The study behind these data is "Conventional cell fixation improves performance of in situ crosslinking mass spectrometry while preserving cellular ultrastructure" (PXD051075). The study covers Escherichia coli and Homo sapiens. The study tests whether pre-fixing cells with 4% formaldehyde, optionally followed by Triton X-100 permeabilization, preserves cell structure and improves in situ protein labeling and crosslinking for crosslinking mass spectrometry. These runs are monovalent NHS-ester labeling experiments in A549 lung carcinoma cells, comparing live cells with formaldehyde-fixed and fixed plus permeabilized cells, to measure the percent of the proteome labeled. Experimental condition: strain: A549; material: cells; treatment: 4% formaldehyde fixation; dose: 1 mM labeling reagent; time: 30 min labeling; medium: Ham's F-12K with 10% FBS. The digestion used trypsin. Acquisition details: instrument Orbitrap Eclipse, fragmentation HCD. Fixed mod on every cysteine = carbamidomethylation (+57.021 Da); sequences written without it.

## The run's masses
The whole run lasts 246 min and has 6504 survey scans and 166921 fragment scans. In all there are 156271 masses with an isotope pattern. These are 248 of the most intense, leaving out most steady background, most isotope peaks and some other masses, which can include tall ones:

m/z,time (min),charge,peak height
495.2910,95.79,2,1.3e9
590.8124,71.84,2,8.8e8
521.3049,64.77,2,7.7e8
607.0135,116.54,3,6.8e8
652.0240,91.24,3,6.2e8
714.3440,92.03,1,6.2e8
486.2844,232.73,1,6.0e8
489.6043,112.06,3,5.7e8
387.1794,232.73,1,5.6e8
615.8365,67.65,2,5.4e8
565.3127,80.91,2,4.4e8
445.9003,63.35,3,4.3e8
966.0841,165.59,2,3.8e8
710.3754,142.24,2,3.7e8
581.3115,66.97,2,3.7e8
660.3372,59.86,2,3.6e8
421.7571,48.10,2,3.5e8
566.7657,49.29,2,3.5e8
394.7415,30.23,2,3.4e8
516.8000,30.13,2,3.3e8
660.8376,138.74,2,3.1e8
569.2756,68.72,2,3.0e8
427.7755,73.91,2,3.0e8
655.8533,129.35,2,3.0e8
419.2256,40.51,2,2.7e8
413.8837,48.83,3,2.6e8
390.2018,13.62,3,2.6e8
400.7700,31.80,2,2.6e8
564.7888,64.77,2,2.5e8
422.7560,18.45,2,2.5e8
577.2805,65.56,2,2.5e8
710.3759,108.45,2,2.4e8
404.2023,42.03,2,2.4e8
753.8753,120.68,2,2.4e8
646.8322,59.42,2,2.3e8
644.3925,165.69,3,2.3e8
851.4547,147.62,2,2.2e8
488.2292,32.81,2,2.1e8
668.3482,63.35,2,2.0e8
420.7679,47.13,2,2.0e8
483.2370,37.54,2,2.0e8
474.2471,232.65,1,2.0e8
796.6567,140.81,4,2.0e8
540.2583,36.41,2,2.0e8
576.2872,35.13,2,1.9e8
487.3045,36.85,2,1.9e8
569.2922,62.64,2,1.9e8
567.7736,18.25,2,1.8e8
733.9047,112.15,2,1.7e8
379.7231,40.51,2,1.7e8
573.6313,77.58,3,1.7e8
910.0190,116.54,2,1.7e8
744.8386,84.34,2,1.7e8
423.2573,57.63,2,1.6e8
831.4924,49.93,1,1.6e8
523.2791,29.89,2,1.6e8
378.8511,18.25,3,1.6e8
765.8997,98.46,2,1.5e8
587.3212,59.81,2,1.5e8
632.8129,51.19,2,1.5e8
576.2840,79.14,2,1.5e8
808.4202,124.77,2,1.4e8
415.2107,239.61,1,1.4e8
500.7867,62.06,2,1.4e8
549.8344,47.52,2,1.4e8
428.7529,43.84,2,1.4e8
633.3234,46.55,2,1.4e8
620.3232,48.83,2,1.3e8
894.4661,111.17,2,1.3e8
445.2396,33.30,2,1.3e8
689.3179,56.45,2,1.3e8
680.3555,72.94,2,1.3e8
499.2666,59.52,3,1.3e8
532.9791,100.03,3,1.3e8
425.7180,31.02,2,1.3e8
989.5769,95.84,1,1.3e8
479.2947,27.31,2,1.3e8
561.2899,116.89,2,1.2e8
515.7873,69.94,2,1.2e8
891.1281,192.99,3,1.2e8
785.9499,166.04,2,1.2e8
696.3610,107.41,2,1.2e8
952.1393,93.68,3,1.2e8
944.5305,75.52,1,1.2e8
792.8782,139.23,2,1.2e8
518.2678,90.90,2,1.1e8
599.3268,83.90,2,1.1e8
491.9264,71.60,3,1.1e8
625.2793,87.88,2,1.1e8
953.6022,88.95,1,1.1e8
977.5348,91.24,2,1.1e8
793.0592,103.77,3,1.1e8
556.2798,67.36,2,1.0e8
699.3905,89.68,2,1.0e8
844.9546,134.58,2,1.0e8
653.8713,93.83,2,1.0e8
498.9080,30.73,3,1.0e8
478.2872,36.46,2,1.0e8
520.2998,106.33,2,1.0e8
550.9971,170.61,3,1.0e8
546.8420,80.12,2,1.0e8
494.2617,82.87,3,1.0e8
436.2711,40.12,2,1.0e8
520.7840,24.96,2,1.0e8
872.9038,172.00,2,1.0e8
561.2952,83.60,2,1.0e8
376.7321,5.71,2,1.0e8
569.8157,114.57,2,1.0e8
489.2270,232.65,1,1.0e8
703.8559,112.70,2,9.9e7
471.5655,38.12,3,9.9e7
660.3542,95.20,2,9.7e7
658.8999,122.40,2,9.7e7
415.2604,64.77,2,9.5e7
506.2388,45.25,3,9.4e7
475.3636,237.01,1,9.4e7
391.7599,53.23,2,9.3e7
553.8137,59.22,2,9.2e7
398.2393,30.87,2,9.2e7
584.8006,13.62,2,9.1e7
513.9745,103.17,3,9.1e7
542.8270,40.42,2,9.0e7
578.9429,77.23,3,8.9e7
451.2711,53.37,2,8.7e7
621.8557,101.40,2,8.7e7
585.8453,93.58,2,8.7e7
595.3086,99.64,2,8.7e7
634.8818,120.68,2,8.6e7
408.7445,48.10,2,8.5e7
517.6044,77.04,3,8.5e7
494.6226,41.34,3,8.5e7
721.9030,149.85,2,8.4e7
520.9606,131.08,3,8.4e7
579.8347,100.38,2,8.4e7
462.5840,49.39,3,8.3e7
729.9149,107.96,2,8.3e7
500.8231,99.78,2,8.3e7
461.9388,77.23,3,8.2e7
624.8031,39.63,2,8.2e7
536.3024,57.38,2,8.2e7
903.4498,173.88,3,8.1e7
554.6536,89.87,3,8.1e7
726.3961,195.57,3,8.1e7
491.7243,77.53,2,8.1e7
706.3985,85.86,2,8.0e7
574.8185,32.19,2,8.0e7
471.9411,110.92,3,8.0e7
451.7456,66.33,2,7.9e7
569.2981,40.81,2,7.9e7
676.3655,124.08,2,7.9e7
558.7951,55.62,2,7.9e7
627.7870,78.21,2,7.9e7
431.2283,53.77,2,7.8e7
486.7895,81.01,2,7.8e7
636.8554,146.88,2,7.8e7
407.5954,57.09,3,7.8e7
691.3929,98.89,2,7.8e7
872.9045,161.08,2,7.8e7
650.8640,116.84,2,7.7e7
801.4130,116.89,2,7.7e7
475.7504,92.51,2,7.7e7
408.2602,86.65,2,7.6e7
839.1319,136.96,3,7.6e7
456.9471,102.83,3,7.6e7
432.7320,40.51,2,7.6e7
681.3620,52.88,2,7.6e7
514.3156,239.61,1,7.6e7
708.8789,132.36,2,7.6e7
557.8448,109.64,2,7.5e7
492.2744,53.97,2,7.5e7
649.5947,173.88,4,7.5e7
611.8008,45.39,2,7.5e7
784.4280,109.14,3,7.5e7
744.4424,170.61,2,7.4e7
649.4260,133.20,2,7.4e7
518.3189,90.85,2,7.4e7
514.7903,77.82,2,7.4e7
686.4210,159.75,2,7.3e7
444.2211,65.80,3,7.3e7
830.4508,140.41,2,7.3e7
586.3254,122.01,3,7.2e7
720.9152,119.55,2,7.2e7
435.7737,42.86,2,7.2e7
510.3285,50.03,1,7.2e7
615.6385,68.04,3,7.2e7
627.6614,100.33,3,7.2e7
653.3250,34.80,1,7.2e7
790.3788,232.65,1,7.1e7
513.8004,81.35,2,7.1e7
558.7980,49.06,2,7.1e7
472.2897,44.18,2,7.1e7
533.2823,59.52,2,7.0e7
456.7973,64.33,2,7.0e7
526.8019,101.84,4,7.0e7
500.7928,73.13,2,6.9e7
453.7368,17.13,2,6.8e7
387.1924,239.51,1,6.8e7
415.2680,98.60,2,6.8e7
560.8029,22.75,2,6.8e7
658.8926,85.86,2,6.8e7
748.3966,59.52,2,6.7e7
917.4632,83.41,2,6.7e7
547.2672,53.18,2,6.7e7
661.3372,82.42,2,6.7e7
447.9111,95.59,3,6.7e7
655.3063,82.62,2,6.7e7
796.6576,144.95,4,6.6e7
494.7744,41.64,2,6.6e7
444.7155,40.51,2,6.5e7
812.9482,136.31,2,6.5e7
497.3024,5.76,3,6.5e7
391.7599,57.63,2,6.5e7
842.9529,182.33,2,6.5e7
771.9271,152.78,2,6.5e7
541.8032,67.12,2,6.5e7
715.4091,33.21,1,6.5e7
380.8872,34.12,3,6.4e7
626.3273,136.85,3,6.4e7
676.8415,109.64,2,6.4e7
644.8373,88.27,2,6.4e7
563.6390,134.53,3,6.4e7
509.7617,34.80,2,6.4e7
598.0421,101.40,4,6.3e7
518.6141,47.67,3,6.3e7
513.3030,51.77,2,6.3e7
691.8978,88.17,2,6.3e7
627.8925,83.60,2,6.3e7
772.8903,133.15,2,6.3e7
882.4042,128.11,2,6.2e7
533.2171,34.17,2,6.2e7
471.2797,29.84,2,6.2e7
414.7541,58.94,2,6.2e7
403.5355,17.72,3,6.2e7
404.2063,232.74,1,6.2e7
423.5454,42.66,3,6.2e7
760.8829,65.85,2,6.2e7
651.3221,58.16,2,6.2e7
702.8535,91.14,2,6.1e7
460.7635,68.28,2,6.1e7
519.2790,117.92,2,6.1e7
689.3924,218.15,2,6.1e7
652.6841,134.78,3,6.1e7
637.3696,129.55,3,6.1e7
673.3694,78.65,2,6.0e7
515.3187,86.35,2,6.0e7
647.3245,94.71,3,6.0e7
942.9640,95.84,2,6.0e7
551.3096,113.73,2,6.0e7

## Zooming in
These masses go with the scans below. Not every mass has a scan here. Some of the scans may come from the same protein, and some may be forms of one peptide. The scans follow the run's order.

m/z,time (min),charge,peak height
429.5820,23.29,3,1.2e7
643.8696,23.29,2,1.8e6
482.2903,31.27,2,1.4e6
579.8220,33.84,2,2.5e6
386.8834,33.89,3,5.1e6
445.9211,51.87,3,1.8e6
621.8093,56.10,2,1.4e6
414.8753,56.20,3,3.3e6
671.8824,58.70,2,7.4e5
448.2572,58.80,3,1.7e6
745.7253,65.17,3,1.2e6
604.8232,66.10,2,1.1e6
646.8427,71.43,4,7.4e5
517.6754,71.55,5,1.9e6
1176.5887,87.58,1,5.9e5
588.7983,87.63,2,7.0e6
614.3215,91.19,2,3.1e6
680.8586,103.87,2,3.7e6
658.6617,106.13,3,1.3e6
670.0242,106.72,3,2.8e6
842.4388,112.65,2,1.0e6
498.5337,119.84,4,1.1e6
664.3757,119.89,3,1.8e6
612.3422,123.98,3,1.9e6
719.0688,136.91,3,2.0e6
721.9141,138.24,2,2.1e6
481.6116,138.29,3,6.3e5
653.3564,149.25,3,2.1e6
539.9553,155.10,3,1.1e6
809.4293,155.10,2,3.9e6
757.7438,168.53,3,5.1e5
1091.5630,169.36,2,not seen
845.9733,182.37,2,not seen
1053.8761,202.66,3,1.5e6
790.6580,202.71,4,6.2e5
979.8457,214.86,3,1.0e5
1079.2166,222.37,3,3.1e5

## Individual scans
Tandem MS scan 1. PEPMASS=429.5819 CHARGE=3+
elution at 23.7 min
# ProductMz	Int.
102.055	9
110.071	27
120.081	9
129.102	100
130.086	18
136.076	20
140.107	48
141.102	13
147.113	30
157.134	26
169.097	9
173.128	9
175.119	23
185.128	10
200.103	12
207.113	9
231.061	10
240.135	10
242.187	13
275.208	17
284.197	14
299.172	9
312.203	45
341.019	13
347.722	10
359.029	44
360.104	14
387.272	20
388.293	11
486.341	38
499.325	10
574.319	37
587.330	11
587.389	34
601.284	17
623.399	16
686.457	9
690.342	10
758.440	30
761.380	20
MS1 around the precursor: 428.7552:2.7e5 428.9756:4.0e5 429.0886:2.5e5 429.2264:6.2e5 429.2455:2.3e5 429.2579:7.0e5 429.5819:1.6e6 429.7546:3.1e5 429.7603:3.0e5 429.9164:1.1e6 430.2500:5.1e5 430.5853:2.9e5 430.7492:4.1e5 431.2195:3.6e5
Best hit: LKDDEVAQLKK, 0.99
From: L-lactate dehydrogenase B chain (LDHB, P07195)
Peak annotations: 102.06: imm(E), 129.10: y1-H2O, 130.09: y1-NH3, 147.11: y1, 242.19: b2, 275.21: y2, 299.17: internal VAQ, 360.10: internal DDE, 388.29: y3, 499.33: y4-NH3, 587.33: y10²⁺, 587.39: y5, 601.28: b5, 686.46: y6

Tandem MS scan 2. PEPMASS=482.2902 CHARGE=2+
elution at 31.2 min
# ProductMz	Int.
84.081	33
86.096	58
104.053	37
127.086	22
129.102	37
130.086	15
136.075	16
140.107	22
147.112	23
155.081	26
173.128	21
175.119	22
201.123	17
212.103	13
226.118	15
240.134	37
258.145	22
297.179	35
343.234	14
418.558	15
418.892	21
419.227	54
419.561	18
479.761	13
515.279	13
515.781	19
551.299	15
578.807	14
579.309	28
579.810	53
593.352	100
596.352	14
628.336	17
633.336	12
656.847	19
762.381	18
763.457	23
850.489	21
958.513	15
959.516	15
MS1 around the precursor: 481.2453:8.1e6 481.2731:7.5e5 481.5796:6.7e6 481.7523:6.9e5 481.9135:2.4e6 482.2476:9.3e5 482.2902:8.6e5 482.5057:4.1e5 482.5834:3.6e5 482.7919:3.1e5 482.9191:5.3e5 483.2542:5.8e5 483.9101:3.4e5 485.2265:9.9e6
Best hit: LSGLPK(prop)HR, 0.90
From: L-lactate dehydrogenase B chain (LDHB, P07195)
Peak annotations: 86.10: imm(L/I), 173.13: a2, 175.12: y1, 201.12: b2, 240.13: b3-H2O, 258.15: b3, 297.18: y4²⁺, 593.35: y4, 763.46: y6, 850.49: y7

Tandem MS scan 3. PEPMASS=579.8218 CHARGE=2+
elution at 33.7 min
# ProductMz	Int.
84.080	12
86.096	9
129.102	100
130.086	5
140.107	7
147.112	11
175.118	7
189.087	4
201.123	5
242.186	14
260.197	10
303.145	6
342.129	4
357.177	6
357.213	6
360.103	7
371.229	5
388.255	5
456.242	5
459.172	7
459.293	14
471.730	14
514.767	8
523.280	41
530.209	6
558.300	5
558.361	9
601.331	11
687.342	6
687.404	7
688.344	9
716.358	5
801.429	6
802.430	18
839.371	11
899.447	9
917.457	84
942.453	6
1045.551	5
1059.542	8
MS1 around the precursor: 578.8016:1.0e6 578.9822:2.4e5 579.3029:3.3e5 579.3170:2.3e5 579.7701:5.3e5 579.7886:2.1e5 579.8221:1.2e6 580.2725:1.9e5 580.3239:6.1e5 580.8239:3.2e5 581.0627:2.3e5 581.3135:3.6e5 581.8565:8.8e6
Relative to scan 1, the neutral mass is about 128.09 Da lighter. Recurring here: scan 1's b2 and y1. Moved by the same mass, divided by the ion's charge: scan 1's y3 to 260.20 (y2 here), y5 to 459.29 (y4 here), y6 to 558.36 (y5 here), y10²⁺ to 523.28 (y9²⁺ here).
Best hit: LKDDEVAQLK, 0.99
From: L-lactate dehydrogenase B chain (LDHB, P07195)
Peak annotations: 84.08: imm(K-NH3), 86.10: imm(L/I), 129.10: y1-H2O, 130.09: y1-NH3, 147.11: y1, 242.19: b2, 260.20: y2, 357.21: b3, 360.10: internal DDE, 371.23: y3-NH3, 388.26: y3, 459.17: internal DDEV, 459.29: y4, 514.77: y9-NH3²⁺, 523.28: y9²⁺, 558.36: y5, 687.40: y6, 802.43: y7, 899.45: b8, 917.46: y8, 1045.55: y9

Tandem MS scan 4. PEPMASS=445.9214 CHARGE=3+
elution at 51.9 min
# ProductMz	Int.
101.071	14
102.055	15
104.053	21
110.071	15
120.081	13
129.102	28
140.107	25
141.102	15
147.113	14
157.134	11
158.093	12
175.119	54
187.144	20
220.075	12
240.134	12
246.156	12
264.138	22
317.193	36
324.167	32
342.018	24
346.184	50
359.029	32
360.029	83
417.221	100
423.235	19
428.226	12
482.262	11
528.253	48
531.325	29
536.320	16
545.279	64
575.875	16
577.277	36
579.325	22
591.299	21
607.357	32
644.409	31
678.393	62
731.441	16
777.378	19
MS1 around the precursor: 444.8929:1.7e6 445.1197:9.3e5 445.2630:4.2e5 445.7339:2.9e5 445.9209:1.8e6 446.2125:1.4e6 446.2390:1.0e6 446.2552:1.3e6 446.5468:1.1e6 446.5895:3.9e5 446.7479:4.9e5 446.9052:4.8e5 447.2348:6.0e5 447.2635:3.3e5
Best hit: VSHVLAALQAGNR, 0.99
From: Talin-1 (TLN1, Q9Y490)
Peak annotations: 101.07: imm(Q), 110.07: imm(H), 158.09: y1-NH3, 175.12: y1, 324.17: b3, 346.18: y3, 417.22: y4, 423.24: b4, 528.25: y5-NH3, 536.32: b5, 545.28: y5, 607.36: b6, 678.39: b7

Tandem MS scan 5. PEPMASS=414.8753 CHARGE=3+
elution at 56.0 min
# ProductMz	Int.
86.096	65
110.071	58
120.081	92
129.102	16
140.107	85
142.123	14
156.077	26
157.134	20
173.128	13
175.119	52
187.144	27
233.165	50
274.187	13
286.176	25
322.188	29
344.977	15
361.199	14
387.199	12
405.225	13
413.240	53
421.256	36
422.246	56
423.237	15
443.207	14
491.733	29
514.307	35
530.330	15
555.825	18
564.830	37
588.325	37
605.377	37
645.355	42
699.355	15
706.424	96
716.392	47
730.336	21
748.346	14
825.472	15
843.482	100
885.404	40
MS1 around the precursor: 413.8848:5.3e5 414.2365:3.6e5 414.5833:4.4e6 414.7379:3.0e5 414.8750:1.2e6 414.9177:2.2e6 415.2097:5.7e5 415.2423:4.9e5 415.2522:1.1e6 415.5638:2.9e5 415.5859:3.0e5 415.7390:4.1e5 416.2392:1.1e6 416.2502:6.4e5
Best hit: FLPSELRDEH, 0.90
From: Talin-1 (TLN1, Q9Y490)
Peak annotations: 86.10: imm(L/I), 110.07: imm(H), 120.08: imm(F), 156.08: y1, 233.17: a2, 443.21: y7²⁺, 491.73: y8²⁺, 843.48: b7, 885.40: y7

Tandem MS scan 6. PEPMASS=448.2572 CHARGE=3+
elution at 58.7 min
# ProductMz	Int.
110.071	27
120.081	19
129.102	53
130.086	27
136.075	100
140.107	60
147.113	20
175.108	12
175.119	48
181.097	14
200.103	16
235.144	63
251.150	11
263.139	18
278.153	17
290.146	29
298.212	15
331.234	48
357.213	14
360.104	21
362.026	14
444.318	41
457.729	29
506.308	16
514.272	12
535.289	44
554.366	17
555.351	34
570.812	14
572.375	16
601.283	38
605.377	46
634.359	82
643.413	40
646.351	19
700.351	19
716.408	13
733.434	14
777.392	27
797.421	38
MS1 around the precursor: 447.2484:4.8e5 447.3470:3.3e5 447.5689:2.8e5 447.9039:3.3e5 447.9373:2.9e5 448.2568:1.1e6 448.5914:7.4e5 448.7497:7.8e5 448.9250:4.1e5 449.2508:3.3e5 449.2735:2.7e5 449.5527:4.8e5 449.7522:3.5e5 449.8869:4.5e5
Relative to scan 1, this peptide measures about 56.03 Da heavier. The peaks in common include that scan's b5 and y1. Shifted by that mass: that scan's y2 to 331.23, y3 to 444.32, y5 to 643.41.
Best hit: LKDDEVAQLK(prop)K, 0.90
From: L-lactate dehydrogenase B chain (LDHB, P07195)
Peak annotations: 129.10: y1-H2O, 130.09: y1-NH3, 147.11: y1, 331.23: y2, 357.21: b3, 360.10: internal DDE, 444.32: y3, 554.37: y4-H2O, 555.35: y4-NH3, 572.38: y4, 601.28: b5, 643.41: y5, 700.35: b6

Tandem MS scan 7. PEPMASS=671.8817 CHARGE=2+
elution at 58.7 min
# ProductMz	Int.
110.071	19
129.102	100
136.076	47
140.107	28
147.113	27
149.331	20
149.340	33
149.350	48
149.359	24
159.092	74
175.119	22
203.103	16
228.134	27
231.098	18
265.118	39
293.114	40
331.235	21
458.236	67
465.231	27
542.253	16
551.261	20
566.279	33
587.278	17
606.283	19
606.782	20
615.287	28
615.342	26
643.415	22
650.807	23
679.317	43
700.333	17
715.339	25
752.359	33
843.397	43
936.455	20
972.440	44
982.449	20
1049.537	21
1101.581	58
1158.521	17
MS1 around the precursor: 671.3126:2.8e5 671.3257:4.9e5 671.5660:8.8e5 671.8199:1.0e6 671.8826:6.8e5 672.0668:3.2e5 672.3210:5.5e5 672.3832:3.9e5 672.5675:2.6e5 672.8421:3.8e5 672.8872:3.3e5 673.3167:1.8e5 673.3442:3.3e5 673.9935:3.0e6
Best hit: LKDDEVAQLK(prop)K, 0.40
From: L-lactate dehydrogenase B chain (LDHB, P07195), if the peptide is right
Peak annotations: 129.10: y1-H2O, 147.11: y1, 331.24: y2, 615.34: y10²⁺, 643.42: y5, 1101.58: y9

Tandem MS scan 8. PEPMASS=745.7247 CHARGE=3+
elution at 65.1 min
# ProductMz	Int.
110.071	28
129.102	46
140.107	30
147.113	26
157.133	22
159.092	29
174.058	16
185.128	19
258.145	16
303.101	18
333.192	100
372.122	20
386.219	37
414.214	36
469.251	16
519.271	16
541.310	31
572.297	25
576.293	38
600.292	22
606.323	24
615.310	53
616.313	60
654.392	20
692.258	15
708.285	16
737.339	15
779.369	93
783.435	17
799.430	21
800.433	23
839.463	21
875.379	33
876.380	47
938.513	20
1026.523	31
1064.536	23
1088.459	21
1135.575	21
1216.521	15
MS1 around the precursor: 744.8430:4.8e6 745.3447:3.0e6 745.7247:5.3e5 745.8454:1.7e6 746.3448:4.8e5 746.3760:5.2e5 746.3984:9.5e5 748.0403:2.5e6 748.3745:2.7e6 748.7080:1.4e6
Best hit: LASEAKPAAVAAENEEIGSHIK, 0.90
From: Talin-1 (TLN1, Q9Y490)
Peak annotations: 110.07: imm(H), 129.10: y1-H2O, 147.11: y1, 157.13: a2, 185.13: b2, 541.31: y5, 654.39: y6, 783.44: y7, 839.46: b9, 1026.52: y9

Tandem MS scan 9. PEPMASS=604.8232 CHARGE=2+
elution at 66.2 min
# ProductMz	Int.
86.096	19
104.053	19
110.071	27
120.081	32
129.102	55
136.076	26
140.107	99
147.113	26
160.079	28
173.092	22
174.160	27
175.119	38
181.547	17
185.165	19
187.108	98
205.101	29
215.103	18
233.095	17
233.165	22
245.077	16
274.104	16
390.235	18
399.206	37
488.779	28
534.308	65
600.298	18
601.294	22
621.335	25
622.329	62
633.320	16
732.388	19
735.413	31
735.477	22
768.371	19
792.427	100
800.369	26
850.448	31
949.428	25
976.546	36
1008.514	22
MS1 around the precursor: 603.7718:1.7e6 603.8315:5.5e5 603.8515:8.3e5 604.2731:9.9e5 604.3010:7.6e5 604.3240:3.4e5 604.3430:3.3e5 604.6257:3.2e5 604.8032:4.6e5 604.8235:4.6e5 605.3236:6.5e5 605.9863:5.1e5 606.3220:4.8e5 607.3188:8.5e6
Best hit: MTK(prop)GITMATAK, 0.90
From: Talin-1 (TLN1, Q9Y490) (or a close relative)
Peak annotations: 86.10: imm(L/I), 104.05: imm(M), 129.10: y1-H2O, 147.11: y1, 205.10: a2, 233.10: b2, 390.24: y4, 399.21: b3-H2O, 488.78: y9²⁺, 622.33: y6, 735.41: y7, 792.43: y8, 976.55: y9

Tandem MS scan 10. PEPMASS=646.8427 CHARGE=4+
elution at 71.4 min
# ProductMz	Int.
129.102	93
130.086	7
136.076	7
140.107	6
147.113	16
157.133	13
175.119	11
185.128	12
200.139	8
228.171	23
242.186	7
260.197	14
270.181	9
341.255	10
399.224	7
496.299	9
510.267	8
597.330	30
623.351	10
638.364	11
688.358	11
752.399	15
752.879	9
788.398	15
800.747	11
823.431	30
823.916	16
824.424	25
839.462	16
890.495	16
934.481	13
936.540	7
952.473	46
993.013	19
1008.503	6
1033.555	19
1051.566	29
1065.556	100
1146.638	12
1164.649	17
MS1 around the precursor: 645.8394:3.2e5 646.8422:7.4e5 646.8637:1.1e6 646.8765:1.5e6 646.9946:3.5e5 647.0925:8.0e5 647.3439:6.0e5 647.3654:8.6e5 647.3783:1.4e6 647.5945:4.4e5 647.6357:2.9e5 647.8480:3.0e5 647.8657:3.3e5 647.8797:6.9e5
Best hit: LASEAKPAAVAAENEEIGSHIK(prop)HR, 0.40
From: Talin-1 (TLN1, Q9Y490), if the peptide is right
Peak annotations: 157.13: a2, 175.12: y1, 185.13: b2, 496.30: y3, 688.36: y11²⁺, 752.88: y12²⁺, 788.40: y13²⁺, 800.75: y22³⁺, 823.92: y14²⁺, 824.42: y23³⁺, 839.46: b9, 890.50: y7, 993.01: y18²⁺

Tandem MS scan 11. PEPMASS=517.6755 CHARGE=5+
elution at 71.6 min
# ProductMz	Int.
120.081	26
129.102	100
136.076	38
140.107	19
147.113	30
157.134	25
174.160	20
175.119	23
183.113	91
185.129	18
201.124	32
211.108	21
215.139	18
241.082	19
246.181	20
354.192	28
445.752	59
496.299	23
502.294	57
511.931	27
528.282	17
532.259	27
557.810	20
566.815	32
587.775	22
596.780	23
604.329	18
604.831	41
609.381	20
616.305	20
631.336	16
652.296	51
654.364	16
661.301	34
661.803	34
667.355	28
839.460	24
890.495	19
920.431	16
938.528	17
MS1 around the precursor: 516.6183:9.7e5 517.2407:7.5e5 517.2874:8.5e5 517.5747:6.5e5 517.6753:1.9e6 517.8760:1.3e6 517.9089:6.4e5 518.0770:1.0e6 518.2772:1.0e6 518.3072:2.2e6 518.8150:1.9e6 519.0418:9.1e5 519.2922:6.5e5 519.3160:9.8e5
Best hit: LASEAKPAAVAAENEEIGSHIK(prop)HR, 0.40
From: Talin-1 (TLN1, Q9Y490), if the peptide is right
Peak annotations: 157.13: a2, 175.12: y1, 185.13: b2, 445.75: y7²⁺, 496.30: y3, 502.29: y8²⁺, 557.81: y9-H2O²⁺, 566.82: y9²⁺, 609.38: y4, 631.34: y10²⁺, 839.46: b9, 890.50: y7, 938.53: b10

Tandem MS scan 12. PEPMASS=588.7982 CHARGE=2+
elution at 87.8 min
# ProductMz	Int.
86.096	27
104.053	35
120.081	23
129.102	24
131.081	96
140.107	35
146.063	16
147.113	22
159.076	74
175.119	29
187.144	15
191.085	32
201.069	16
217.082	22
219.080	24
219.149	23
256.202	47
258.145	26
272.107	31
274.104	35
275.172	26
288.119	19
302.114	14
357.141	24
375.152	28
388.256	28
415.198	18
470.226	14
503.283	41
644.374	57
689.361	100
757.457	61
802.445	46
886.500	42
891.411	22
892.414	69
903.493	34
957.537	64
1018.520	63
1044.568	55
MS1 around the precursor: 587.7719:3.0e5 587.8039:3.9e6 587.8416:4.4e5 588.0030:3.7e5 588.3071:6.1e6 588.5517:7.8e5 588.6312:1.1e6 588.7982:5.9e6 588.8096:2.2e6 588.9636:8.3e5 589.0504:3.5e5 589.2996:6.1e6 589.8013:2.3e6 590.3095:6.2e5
Best hit: SADTLWDIQK, 0.99
From: L-lactate dehydrogenase B chain (LDHB, P07195)
Peak annotations: 86.10: imm(L/I), 129.10: y1-H2O, 131.08: a2, 147.11: y1, 159.08: b2, 217.08: internal DT, 258.15: y2-NH3, 274.10: b3, 275.17: y2, 288.12: internal ADT, 302.11: internal WD, 357.14: b4-H2O, 375.15: b4, 388.26: y3, 415.20: internal LWD, 470.23: b5-H2O, 503.28: y4, 689.36: y5, 802.45: y6, 903.49: y7, 1018.52: y8

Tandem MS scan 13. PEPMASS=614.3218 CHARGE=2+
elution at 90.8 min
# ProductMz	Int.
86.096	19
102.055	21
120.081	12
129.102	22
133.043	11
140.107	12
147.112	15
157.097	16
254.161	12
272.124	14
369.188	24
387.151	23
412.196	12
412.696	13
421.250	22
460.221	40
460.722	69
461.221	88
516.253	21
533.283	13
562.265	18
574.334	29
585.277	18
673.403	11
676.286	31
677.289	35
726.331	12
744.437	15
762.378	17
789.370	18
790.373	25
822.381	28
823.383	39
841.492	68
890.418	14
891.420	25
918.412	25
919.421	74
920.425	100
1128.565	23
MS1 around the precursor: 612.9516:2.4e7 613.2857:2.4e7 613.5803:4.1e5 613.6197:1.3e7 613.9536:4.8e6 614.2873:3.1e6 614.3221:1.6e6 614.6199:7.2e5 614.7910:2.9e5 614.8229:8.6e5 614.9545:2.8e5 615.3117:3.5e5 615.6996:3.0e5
Best hit: VGDDPAVWQLK, 0.99
From: Talin-1 (TLN1, Q9Y490)
Peak annotations: 86.10: imm(L/I), 129.10: a2, 147.11: y1, 157.10: b2, 272.12: b3, 387.15: b4, 421.25: y7²⁺, 574.33: y4, 673.40: y5, 744.44: y6, 822.38: b8-H2O, 841.49: y7, 1128.57: y10

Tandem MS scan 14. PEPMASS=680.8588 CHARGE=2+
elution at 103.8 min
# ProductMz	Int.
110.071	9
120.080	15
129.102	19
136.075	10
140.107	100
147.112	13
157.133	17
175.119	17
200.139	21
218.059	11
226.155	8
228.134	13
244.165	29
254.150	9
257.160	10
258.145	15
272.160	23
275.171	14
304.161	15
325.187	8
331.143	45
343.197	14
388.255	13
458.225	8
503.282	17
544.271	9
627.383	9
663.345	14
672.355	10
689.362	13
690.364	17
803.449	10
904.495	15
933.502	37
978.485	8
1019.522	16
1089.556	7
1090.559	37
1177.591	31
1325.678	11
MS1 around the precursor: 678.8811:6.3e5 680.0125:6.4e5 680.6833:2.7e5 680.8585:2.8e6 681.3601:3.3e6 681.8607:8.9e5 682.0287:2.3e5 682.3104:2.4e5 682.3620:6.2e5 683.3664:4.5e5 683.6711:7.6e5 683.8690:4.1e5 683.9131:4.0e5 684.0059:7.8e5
Against scan 12, the neutral mass is about 184.12 Da heavier. Shared peaks include scan 12's y1, y2, y3, y4 and y5. Shifted by that mass: that scan's b2 to 343.20 (b3 here), b3 to 458.23 (b4 here).
Best hit: K(prop)SADTLWDIQK, 0.85
From: L-lactate dehydrogenase B chain (LDHB, P07195)
Peak annotations: 129.10: y1-H2O, 147.11: y1, 157.13: a1, 244.17: a2, 254.15: b2-H2O, 257.16: y2-H2O, 258.15: y2-NH3, 272.16: b2, 275.17: y2, 325.19: b3-H2O, 343.20: b3, 388.26: y3, 458.23: b4, 503.28: y4, 672.36: b6, 689.36: y5, 1089.56: y9

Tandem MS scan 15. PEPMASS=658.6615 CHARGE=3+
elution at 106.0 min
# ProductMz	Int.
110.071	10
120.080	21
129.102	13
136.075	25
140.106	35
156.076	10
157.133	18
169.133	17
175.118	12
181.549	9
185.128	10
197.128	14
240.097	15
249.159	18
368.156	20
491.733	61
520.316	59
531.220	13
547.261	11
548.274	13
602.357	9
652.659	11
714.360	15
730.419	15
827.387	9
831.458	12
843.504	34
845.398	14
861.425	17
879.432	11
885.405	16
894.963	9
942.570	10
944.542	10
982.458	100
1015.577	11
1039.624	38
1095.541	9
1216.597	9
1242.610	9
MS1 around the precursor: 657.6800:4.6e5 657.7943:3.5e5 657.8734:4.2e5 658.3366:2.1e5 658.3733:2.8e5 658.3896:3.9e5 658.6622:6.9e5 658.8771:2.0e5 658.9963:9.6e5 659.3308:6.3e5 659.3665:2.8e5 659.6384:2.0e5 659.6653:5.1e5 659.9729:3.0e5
Best hit: QQQYK(prop)FLPSELRDEH, 0.40
From: Talin-1 (TLN1, Q9Y490), if the peptide is right
Peak annotations: 110.07: imm(H), 120.08: imm(F), 136.08: imm(Y), 156.08: y1, 240.10: b2-NH3, 368.16: b3-NH3, 491.73: y8²⁺, 531.22: b4-NH3, 548.27: y9²⁺, 652.66: parent-H2O³⁺, 714.36: b5-H2O, 861.43: b6-H2O, 879.43: b6, 885.41: y7, 982.46: y8, 1095.54: y9, 1242.61: y10

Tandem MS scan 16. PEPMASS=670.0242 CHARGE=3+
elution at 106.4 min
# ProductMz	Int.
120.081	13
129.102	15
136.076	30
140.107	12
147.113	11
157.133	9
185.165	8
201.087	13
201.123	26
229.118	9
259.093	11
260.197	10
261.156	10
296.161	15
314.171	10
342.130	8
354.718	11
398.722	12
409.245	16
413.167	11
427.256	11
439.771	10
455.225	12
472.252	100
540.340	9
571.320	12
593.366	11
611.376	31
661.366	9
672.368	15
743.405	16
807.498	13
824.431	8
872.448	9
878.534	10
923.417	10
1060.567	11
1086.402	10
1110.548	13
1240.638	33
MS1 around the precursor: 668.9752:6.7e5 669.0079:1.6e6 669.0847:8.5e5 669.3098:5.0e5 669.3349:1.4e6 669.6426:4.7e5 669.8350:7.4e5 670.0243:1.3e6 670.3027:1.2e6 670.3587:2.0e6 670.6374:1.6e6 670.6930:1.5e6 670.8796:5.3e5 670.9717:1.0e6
Best hit: EK(prop)LIAPVAEEEATVPNNK, 0.80
From: L-lactate dehydrogenase B chain (LDHB, P07195), if the peptide is right
Peak annotations: 129.10: y1-H2O, 147.11: y1, 201.09: internal AE, 201.12: internal TV, 259.09: internal EE, 261.16: y2, 296.16: b2-H2O, 314.17: b2, 354.72: b6²⁺, 409.25: b3-H2O, 427.26: b3, 439.77: b8²⁺, 455.23: y4-NH3, 472.25: y4, 540.34: b4, 571.32: y5, 593.37: b5-H2O, 611.38: b5, 672.37: y6, 743.41: y7, 807.50: b7, 872.45: y8, 878.53: b8

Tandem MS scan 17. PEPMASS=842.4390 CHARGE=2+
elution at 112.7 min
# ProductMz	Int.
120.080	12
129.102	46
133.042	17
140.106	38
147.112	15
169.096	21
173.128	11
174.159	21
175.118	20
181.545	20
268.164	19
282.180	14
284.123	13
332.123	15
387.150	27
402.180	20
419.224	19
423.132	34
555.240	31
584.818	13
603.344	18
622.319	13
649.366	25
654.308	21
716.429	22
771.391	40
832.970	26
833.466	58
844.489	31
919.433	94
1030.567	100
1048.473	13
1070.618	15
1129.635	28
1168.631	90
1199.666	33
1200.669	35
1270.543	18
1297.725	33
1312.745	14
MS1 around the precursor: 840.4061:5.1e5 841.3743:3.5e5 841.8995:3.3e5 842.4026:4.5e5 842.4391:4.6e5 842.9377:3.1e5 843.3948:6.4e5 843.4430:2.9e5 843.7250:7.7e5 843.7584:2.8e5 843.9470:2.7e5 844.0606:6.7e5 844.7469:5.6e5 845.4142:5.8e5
Relative to scan 13, the neutral mass is about 456.23 Da heavier. The peaks in common include scan 13's b4 and y1. Moved by the same mass, divided by the ion's charge: that scan's y4 to 1030.57 (y8 here), y5 to 1129.64 (y9 here), y6 to 1200.67 (y10 here), y7 to 1297.73 (y11 here), y7²⁺ to 649.37 (y11²⁺ here).
Best hit: VGDDPAVWQLK(prop)NSAK, 0.90
From: Talin-1 (TLN1, Q9Y490)
Peak annotations: 129.10: a2, 147.11: y1, 268.16: internal PAV, 284.12: internal DPA, 387.15: b4, 419.22: y4, 555.24: b6, 603.34: y5, 649.37: y11²⁺, 654.31: b7, 716.43: y6, 844.49: y7, 1030.57: y8, 1129.64: y9, 1200.67: y10, 1297.73: y11

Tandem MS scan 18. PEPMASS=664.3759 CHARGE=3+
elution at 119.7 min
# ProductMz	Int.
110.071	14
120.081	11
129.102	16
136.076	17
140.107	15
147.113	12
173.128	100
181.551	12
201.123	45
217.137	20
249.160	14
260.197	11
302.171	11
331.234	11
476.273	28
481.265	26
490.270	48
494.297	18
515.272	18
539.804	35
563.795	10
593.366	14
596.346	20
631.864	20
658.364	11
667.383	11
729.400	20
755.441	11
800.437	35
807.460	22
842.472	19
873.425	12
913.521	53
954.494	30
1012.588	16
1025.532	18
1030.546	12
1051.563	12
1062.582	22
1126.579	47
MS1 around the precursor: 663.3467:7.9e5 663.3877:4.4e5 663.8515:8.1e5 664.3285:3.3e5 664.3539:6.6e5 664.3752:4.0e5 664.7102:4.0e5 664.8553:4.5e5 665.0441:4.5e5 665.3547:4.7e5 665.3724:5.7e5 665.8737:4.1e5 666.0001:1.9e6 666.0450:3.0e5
Best hit: RVSEK(prop)VSHVLAALQAGNR, 0.30
From: Talin-1 (TLN1, Q9Y490), if the peptide is right
Peak annotations: 110.07: imm(H), 120.08: b2-NH3²⁺, 481.27: b8-H2O²⁺, 490.27: b8²⁺, 539.80: b9²⁺, 596.35: b10²⁺, 631.86: b11²⁺, 658.36: y6, 667.38: b12²⁺, 729.40: y7, 755.44: b6, 800.44: y8, 842.47: b7, 913.52: y9, 1012.59: y10

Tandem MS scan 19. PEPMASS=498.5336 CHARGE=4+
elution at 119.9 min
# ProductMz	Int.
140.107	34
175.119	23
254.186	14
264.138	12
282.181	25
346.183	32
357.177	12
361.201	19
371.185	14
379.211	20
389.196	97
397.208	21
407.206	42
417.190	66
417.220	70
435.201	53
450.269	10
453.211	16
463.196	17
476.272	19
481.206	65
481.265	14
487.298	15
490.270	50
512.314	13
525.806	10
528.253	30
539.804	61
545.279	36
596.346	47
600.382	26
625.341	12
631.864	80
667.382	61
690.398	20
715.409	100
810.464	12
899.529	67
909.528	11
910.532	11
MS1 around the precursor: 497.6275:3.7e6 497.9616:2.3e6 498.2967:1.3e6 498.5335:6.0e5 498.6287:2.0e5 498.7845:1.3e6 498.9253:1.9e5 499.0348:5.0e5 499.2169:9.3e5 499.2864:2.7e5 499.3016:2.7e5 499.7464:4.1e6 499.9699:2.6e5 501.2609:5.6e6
Best hit: RVSEK(prop)VSHVLAALQAGNR, 0.35
From: Talin-1 (TLN1, Q9Y490), if the peptide is right
Peak annotations: 175.12: y1, 346.18: y3, 417.22: y4, 481.27: b8-H2O²⁺, 490.27: b8²⁺, 528.25: y5-NH3, 539.80: b9²⁺, 545.28: y5, 596.35: b10²⁺, 631.86: b11²⁺, 667.38: b12²⁺, 715.41: b13-NH3²⁺

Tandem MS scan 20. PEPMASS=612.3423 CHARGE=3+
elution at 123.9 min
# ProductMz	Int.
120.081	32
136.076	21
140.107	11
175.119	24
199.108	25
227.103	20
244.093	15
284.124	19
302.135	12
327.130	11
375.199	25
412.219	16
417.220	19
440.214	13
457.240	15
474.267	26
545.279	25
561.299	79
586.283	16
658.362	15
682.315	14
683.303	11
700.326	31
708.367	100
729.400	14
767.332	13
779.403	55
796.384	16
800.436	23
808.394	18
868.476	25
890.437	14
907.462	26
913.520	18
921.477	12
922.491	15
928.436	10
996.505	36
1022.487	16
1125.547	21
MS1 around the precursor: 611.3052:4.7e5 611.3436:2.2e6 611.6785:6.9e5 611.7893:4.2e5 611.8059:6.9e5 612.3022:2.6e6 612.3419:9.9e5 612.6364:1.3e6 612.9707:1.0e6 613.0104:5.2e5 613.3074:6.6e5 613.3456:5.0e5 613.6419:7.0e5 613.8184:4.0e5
Relative to scan 4, this peptide measures about 499.26 Da heavier. Recurring here: that scan's y1, y4 and y5. Shifted by that mass: that scan's b4 to 922.49 (b8 here).
Best hit: VSEK(prop)VSHVLAALQAGNR, 0.60
From: Talin-1 (TLN1, Q9Y490), if the peptide is right
Peak annotations: 175.12: y1, 412.22: b7²⁺, 417.22: y4, 545.28: y5, 658.36: y6, 729.40: y7, 800.44: y8, 868.48: y16²⁺, 913.52: y9, 922.49: b8

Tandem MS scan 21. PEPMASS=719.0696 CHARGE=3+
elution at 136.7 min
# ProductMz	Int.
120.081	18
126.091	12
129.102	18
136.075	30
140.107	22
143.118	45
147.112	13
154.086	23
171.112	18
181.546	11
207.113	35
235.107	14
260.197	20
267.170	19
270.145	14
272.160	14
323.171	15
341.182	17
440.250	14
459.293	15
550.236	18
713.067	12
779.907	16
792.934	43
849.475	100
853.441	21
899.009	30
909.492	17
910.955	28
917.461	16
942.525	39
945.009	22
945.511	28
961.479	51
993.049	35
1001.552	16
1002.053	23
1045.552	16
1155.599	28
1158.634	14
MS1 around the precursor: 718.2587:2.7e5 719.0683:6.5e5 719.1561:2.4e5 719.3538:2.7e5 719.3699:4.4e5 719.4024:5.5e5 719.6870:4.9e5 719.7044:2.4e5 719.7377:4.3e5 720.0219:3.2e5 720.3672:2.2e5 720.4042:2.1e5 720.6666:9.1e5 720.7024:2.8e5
Against scan 3, the neutral mass is about 996.56 Da heavier. Recurring here: that scan's y1, y2, y4, y8 and y9.
Best hit: GLTSVINQK(prop)LKDDEVAQLK, 0.85
From: L-lactate dehydrogenase B chain (LDHB, P07195)
Peak annotations: 129.10: y1-H2O, 143.12: a2, 147.11: y1, 171.11: b2, 260.20: y2, 272.16: b3, 341.18: b4-H2O, 440.25: b5-H2O, 459.29: y4, 713.07: parent-H2O³⁺, 792.93: y13²⁺, 849.48: y14²⁺, 899.01: y15²⁺, 917.46: y8, 942.53: y16²⁺, 993.05: y17²⁺, 1045.55: y9, 1158.63: y10

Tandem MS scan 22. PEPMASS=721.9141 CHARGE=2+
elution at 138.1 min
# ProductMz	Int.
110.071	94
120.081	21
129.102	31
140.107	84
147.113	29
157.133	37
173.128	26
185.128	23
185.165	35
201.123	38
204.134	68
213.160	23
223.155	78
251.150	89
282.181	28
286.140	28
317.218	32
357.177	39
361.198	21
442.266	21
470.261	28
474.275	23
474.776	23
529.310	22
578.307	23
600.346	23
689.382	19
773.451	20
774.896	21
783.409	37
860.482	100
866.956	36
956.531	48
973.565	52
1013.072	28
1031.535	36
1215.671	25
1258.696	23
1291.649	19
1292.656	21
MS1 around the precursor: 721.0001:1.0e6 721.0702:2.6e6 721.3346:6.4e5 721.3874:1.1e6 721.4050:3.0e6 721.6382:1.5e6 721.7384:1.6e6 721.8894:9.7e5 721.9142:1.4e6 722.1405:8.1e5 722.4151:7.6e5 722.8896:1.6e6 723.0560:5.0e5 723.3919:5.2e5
Best hit: ALGDLISATK(prop)AAAGK, 0.90
From: Talin-1 (TLN1, Q9Y490)
Peak annotations: 129.10: y1-H2O, 147.11: y1, 157.13: a2, 185.13: b2, 204.13: y2, 286.14: internal LGD, 357.18: b4, 442.27: a5, 470.26: b5, 773.45: y8, 860.48: y9, 956.53: y10-NH3, 973.57: y10, 1258.70: y13

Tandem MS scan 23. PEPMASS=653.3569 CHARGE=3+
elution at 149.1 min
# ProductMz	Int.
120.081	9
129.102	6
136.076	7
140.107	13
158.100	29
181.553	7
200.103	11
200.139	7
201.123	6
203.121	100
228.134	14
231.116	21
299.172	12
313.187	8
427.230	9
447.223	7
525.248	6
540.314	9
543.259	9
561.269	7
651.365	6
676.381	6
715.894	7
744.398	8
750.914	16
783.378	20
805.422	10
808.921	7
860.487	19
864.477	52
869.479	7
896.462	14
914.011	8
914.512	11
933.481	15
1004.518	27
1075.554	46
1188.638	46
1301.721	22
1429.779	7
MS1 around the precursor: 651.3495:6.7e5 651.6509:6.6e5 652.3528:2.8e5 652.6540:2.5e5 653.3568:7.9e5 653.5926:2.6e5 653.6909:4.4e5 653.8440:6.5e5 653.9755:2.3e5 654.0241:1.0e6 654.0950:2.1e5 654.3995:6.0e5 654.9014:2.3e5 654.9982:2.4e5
Best hit: MVGGIAQIIAAQEEMLRK, 0.99
From: Talin-1 (TLN1, Q9Y490)
Peak annotations: 129.10: y1-H2O, 200.10: internal AQ, 200.14: y3-NH3²⁺, 203.12: a2, 228.13: internal GGI, 231.12: b2, 299.17: internal GGIA, 313.19: internal IAQ, 651.37: y11²⁺, 676.38: y5, 750.91: y13²⁺, 805.42: y6, 864.48: y16²⁺, 914.01: y17²⁺, 914.51: y17²⁺ 13C, 933.48: y7, 1004.52: y8, 1075.55: y9, 1188.64: y10, 1301.72: y11, 1429.78: y12

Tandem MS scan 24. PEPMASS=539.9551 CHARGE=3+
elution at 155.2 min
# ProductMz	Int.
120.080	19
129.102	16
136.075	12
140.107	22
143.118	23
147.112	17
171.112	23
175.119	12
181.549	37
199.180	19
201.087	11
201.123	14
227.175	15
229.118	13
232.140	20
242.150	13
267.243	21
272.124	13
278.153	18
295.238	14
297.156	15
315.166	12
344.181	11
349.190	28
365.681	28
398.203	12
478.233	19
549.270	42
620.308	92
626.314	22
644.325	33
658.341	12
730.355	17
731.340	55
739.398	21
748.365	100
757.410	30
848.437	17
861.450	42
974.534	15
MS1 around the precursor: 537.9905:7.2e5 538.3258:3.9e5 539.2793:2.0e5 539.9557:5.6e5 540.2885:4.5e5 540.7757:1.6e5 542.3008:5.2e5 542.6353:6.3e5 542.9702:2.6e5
Best hit: VAGSVTELIQAAEAMK, 0.99
From: Talin-1 (TLN1, Q9Y490)
Peak annotations: 129.10: y1-H2O, 143.12: a2, 147.11: y1, 171.11: b2, 199.18: internal LI-CO, 201.09: internal AE, 201.12: internal VT, 227.18: internal LI, 242.15: internal IQ, 272.12: internal AAE, 278.15: y2, 297.16: b4-H2O, 315.17: b4, 344.18: internal TEL, 349.19: y3, 365.68: y7-H2O²⁺, 478.23: y4, 549.27: y5, 620.31: y6, 626.31: b7-H2O, 644.33: b7, 730.36: y7-H2O, 731.34: y7-NH3, 739.40: b8-H2O, 748.37: y7, 757.41: b8, 861.45: y8, 974.53: y9

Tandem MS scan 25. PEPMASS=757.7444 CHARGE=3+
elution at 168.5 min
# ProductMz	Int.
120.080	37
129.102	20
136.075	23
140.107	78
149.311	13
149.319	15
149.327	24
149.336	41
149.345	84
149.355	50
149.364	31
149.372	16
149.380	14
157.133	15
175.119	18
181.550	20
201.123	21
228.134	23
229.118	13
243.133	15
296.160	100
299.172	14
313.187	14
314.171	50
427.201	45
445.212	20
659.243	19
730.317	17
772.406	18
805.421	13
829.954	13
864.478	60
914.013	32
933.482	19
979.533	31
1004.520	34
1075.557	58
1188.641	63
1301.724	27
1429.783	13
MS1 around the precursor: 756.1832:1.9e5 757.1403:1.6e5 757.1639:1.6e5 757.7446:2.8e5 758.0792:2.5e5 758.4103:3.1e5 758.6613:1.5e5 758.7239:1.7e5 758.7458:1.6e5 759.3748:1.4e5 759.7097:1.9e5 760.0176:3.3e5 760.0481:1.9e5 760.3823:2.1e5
Compared with scan 23, this peptide measures about 313.16 Da heavier. Shared peaks include that scan's y7, y8, y9, y10, y11, y12, y16²⁺ and y17²⁺.
Best hit: EK(prop)MVGGIAQIIAAQEEMLRK, 0.90
From: Talin-1 (TLN1, Q9Y490)
Peak annotations: 129.10: y1-H2O, 228.13: internal GGI, 296.16: b2-H2O, 299.17: internal GGIA, 313.19: internal IAQ, 314.17: b2, 427.20: b3-H2O, 445.21: b3, 805.42: y6, 864.48: y16²⁺, 914.01: y17²⁺, 933.48: y7, 979.53: y18²⁺, 1004.52: y8, 1075.56: y9, 1188.64: y10, 1301.72: y11, 1429.78: y12

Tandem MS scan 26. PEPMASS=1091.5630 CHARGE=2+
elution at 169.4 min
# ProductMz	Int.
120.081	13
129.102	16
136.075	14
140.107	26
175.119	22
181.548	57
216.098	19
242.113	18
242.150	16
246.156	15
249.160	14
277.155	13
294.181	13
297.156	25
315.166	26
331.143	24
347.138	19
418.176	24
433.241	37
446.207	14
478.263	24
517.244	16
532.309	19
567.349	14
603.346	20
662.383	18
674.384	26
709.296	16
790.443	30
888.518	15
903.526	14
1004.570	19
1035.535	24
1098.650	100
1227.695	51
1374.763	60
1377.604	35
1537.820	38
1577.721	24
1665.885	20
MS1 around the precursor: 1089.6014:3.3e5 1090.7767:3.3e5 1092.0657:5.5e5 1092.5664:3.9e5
Best hit: VSQMAQYFEPLTLAAVGAASK, 0.99
From: Talin-1 (TLN1, Q9Y490)
Peak annotations: 120.08: imm(F), 129.10: y1-H2O, 136.08: imm(Y), 216.10: internal SQ, 242.15: internal AAV, 297.16: b3-H2O, 315.17: b3, 331.14: internal QMA, 347.14: internal SQM, 418.18: internal SQMA, 433.24: y5, 446.21: b4, 517.24: b5, 532.31: y6, 567.35: internal PLTLAA, 603.35: y7, 674.38: y8, 888.52: y10, 1098.65: y12, 1227.70: y13, 1374.76: y14, 1537.82: y15, 1665.89: y16

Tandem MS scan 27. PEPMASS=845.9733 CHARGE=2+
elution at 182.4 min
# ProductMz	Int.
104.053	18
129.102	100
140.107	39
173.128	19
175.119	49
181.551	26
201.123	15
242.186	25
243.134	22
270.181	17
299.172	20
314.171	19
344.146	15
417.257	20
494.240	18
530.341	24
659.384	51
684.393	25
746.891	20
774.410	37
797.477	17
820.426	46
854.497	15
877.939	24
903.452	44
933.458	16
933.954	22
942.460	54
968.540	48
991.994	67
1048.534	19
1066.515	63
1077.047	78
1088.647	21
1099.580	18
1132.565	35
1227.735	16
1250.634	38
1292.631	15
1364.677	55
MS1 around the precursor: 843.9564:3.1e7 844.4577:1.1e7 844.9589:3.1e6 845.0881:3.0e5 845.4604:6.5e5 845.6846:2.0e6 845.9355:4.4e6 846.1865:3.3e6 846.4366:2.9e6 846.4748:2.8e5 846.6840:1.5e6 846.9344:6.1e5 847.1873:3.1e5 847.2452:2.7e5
Best hit: TVSDSIK(prop)K(prop)LITSMR, 0.40
From: Talin-1 (TLN1, Q9Y490), if the peptide is right
Peak annotations: 104.05: imm(M), 173.13: a2, 175.12: y1, 201.12: b2, 494.24: y4, 684.39: b12-H2O²⁺, 1088.65: y8

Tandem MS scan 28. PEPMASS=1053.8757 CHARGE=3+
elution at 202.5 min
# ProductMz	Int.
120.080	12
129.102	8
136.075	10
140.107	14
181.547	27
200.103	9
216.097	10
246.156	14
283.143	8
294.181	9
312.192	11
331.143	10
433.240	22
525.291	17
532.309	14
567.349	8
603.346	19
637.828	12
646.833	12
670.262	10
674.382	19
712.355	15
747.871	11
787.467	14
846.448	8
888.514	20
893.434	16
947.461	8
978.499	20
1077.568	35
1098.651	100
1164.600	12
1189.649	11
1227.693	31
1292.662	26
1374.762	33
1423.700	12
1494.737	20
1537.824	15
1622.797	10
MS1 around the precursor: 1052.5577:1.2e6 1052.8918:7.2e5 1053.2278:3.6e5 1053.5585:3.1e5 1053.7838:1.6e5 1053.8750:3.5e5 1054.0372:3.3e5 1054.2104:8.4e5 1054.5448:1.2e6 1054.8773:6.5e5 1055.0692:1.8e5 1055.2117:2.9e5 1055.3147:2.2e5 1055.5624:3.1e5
Relative to scan 26, the neutral mass is about 977.49 Da heavier. The peaks in common include that scan's y6, y7, y8, y10, y12, y13, y14 and y15. Shifted by that mass: that scan's b3 to 1292.66 (b12 here), b4 to 1423.70 (b13 here), b5 to 1494.74 (b14 here).
Best hit: AEASQLGHK(prop)VSQMAQYFEPLTLAAVGAASK, 0.90
From: Talin-1 (TLN1, Q9Y490)
Peak annotations: 120.08: imm(F), 129.10: y1-H2O, 136.08: imm(Y), 200.10: internal AQ, 216.10: internal SQ, 294.18: internal PLT-H2O, 312.19: internal PLT, 331.14: internal QMA, 433.24: y5, 532.31: y6, 567.35: internal PLTLAA, 603.35: y7, 637.83: b12-H2O²⁺, 646.83: b12²⁺, 674.38: y8, 712.36: b13²⁺, 747.87: b14²⁺, 787.47: y9, 888.51: y10, 893.43: b16²⁺, 978.50: b9, 1077.57: b10, 1098.65: y12, 1164.60: b11, 1227.69: y13, 1292.66: b12, 1374.76: y14, 1423.70: b13, 1494.74: b14, 1537.82: y15, 1622.80: b15

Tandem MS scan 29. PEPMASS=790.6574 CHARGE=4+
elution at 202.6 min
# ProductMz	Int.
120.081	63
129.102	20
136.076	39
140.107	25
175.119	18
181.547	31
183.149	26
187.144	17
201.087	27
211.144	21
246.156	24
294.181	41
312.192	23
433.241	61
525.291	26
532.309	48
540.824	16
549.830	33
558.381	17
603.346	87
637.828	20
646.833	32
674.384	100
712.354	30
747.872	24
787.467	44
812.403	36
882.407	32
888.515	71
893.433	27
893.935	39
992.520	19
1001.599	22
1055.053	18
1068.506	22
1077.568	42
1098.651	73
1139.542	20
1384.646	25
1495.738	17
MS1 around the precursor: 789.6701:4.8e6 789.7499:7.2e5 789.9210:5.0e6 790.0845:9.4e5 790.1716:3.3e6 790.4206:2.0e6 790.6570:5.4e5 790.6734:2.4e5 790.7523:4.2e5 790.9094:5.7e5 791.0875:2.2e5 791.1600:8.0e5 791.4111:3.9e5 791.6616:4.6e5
The same neutral mass and time as scan 28, whose b16²⁺, y5, y6, y7, y8, y9, y10 and y12 are here too. So it is probably the same peptide, although on its own this scan gives no match.
Best hit: unidentified

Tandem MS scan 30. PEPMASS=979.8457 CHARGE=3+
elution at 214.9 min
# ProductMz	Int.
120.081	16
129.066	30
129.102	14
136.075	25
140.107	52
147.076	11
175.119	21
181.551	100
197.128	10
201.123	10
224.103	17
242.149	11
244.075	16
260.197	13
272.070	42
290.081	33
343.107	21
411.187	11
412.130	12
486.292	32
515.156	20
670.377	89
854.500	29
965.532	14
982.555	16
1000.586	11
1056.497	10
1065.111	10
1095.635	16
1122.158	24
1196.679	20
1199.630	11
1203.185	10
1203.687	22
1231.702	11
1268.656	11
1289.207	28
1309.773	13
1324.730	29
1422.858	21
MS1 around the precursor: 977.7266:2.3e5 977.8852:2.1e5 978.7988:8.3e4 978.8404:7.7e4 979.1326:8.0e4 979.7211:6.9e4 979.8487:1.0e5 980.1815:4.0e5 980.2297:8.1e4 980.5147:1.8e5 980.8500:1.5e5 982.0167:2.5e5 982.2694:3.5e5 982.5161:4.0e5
Best hit: ECAN(deam)GYLELLDHVLLTLQK(prop)PSPELK, 0.90
From: Talin-1 (TLN1, Q9Y490)
Peak annotations: 129.10: y1-H2O, 136.08: imm(Y), 242.15: internal LQ, 260.20: y2, 272.07: b2-H2O, 290.08: b2, 343.11: b3-H2O, 411.19: internal PSPE, 486.29: y4, 515.16: b5-H2O, 670.38: y6, 854.50: y7, 965.53: y8-NH3, 982.56: y8, 1000.59: y17²⁺, 1065.11: y18²⁺, 1095.64: y9, 1196.68: y10, 1203.19: y20²⁺, 1203.69: y20²⁺ 13C, 1231.70: y21²⁺, 1289.21: y22²⁺, 1309.77: y11, 1324.73: y23²⁺, 1422.86: y12

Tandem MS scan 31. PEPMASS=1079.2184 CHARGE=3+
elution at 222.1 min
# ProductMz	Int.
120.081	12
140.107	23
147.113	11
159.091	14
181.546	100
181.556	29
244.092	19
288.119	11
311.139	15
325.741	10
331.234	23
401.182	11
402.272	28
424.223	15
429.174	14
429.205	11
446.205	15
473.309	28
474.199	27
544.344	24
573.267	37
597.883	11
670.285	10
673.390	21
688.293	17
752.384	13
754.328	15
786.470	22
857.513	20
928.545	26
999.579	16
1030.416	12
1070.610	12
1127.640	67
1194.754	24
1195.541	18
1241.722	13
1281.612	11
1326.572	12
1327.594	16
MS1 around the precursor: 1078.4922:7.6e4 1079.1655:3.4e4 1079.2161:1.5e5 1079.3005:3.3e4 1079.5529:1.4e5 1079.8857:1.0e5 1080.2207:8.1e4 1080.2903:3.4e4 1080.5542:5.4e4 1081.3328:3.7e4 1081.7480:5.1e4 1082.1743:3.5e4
Best hit: GTEWVDPEDPTVIAENELLGAAAAIEAAAK(prop)K, 0.90
From: Talin-1 (TLN1, Q9Y490)
Peak annotations: 147.11: y1, 159.09: imm(W), 244.09: internal EN, 288.12: b3, 331.23: y2, 401.18: internal WVD, 402.27: y3, 446.21: a4, 473.31: y4, 474.20: b4, 544.34: y5, 573.27: b5, 670.29: b6-H2O, 673.39: y6, 688.29: b6, 786.47: y7, 857.51: y8, 928.55: y9, 999.58: y10, 1070.61: y11, 1127.64: y12, 1326.57: b12

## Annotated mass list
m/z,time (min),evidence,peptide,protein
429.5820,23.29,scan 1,LKDDEVAQLKK,LDHB
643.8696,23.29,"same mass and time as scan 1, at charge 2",LKDDEVAQLKK,LDHB
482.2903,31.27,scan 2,LSGLPK(prop)HR,LDHB
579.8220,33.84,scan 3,LKDDEVAQLK,LDHB
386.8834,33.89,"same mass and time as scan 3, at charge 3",LKDDEVAQLK,LDHB
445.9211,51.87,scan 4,VSHVLAALQAGNR,TLN1
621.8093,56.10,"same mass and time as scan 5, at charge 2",FLPSELRDEH,TLN1
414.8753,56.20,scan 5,FLPSELRDEH,TLN1
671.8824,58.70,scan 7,LKDDEVAQLK(prop)K (only a guess),"LDHB, if the peptide is right"
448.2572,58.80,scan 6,LKDDEVAQLK(prop)K,LDHB
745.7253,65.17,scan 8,LASEAKPAAVAAENEEIGSHIK,TLN1
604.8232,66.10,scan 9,MTK(prop)GITMATAK,TLN1 (or a close relative)
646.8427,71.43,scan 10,LASEAKPAAVAAENEEIGSHIK(prop)HR (only a guess),"TLN1, if the peptide is right"
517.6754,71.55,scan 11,LASEAKPAAVAAENEEIGSHIK(prop)HR (only a guess),"TLN1, if the peptide is right"
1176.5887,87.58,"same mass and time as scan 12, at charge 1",SADTLWDIQK,LDHB
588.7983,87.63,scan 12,SADTLWDIQK,LDHB
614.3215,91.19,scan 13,VGDDPAVWQLK,TLN1
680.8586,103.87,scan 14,K(prop)SADTLWDIQK,LDHB
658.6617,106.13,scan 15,QQQYK(prop)FLPSELRDEH (only a guess),"TLN1, if the peptide is right"
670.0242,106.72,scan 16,EK(prop)LIAPVAEEEATVPNNK (uncertain),"LDHB, if the peptide is right"
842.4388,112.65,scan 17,VGDDPAVWQLK(prop)NSAK,TLN1
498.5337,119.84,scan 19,RVSEK(prop)VSHVLAALQAGNR (only a guess),"TLN1, if the peptide is right"
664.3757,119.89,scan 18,RVSEK(prop)VSHVLAALQAGNR (only a guess),"TLN1, if the peptide is right"
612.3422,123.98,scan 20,VSEK(prop)VSHVLAALQAGNR (uncertain),"TLN1, if the peptide is right"
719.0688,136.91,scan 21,GLTSVINQK(prop)LKDDEVAQLK,LDHB
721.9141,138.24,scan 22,ALGDLISATK(prop)AAAGK,TLN1
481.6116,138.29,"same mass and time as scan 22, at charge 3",ALGDLISATK(prop)AAAGK,TLN1
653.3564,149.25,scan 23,MVGGIAQIIAAQEEMLRK,TLN1
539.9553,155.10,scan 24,VAGSVTELIQAAEAMK,TLN1
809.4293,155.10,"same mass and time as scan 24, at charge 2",VAGSVTELIQAAEAMK,TLN1
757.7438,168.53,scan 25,EK(prop)MVGGIAQIIAAQEEMLRK,TLN1
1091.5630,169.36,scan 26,VSQMAQYFEPLTLAAVGAASK,TLN1
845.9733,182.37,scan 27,TVSDSIK(prop)K(prop)LITSMR (only a guess),"TLN1, if the peptide is right"
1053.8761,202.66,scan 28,AEASQLGHK(prop)VSQMAQYFEPLTLAAVGAASK,TLN1
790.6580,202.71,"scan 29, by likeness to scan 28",AEASQLGHK(prop)VSQMAQYFEPLTLAAVGAASK,TLN1
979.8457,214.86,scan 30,ECAN(deam)GYLELLDHVLLTLQK(prop)PSPELK,TLN1
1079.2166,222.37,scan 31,GTEWVDPEDPTVIAENELLGAAAAIEAAAK(prop)K,TLN1

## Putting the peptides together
- Scans 1, 2, 3, 6, 12, 14 and 21: 6 peptides of L-lactate dehydrogenase B chain (LDHB, P07195). These scans cover residues 151-158 and 300-329 of its 334 residues. Scans 7 and 16 may belong here too.
- Scans 4, 5, 8, 9, 13, 17, 22, 23, 24, 25, 26, 28, 30 and 31: 14 peptides of Talin-1 (TLN1, Q9Y490). These scans cover residues 1722-1751, 1896-1917, 1961-1973, 2090-2119, 2178-2188, 2242-2266, 2276-2322, 2492-2511 and 2532-2541 of its 2541 residues. 1 of the peptides could also come from a close relative. Scans 10, 11, 15, 18, 19, 20 and 27 may belong here too.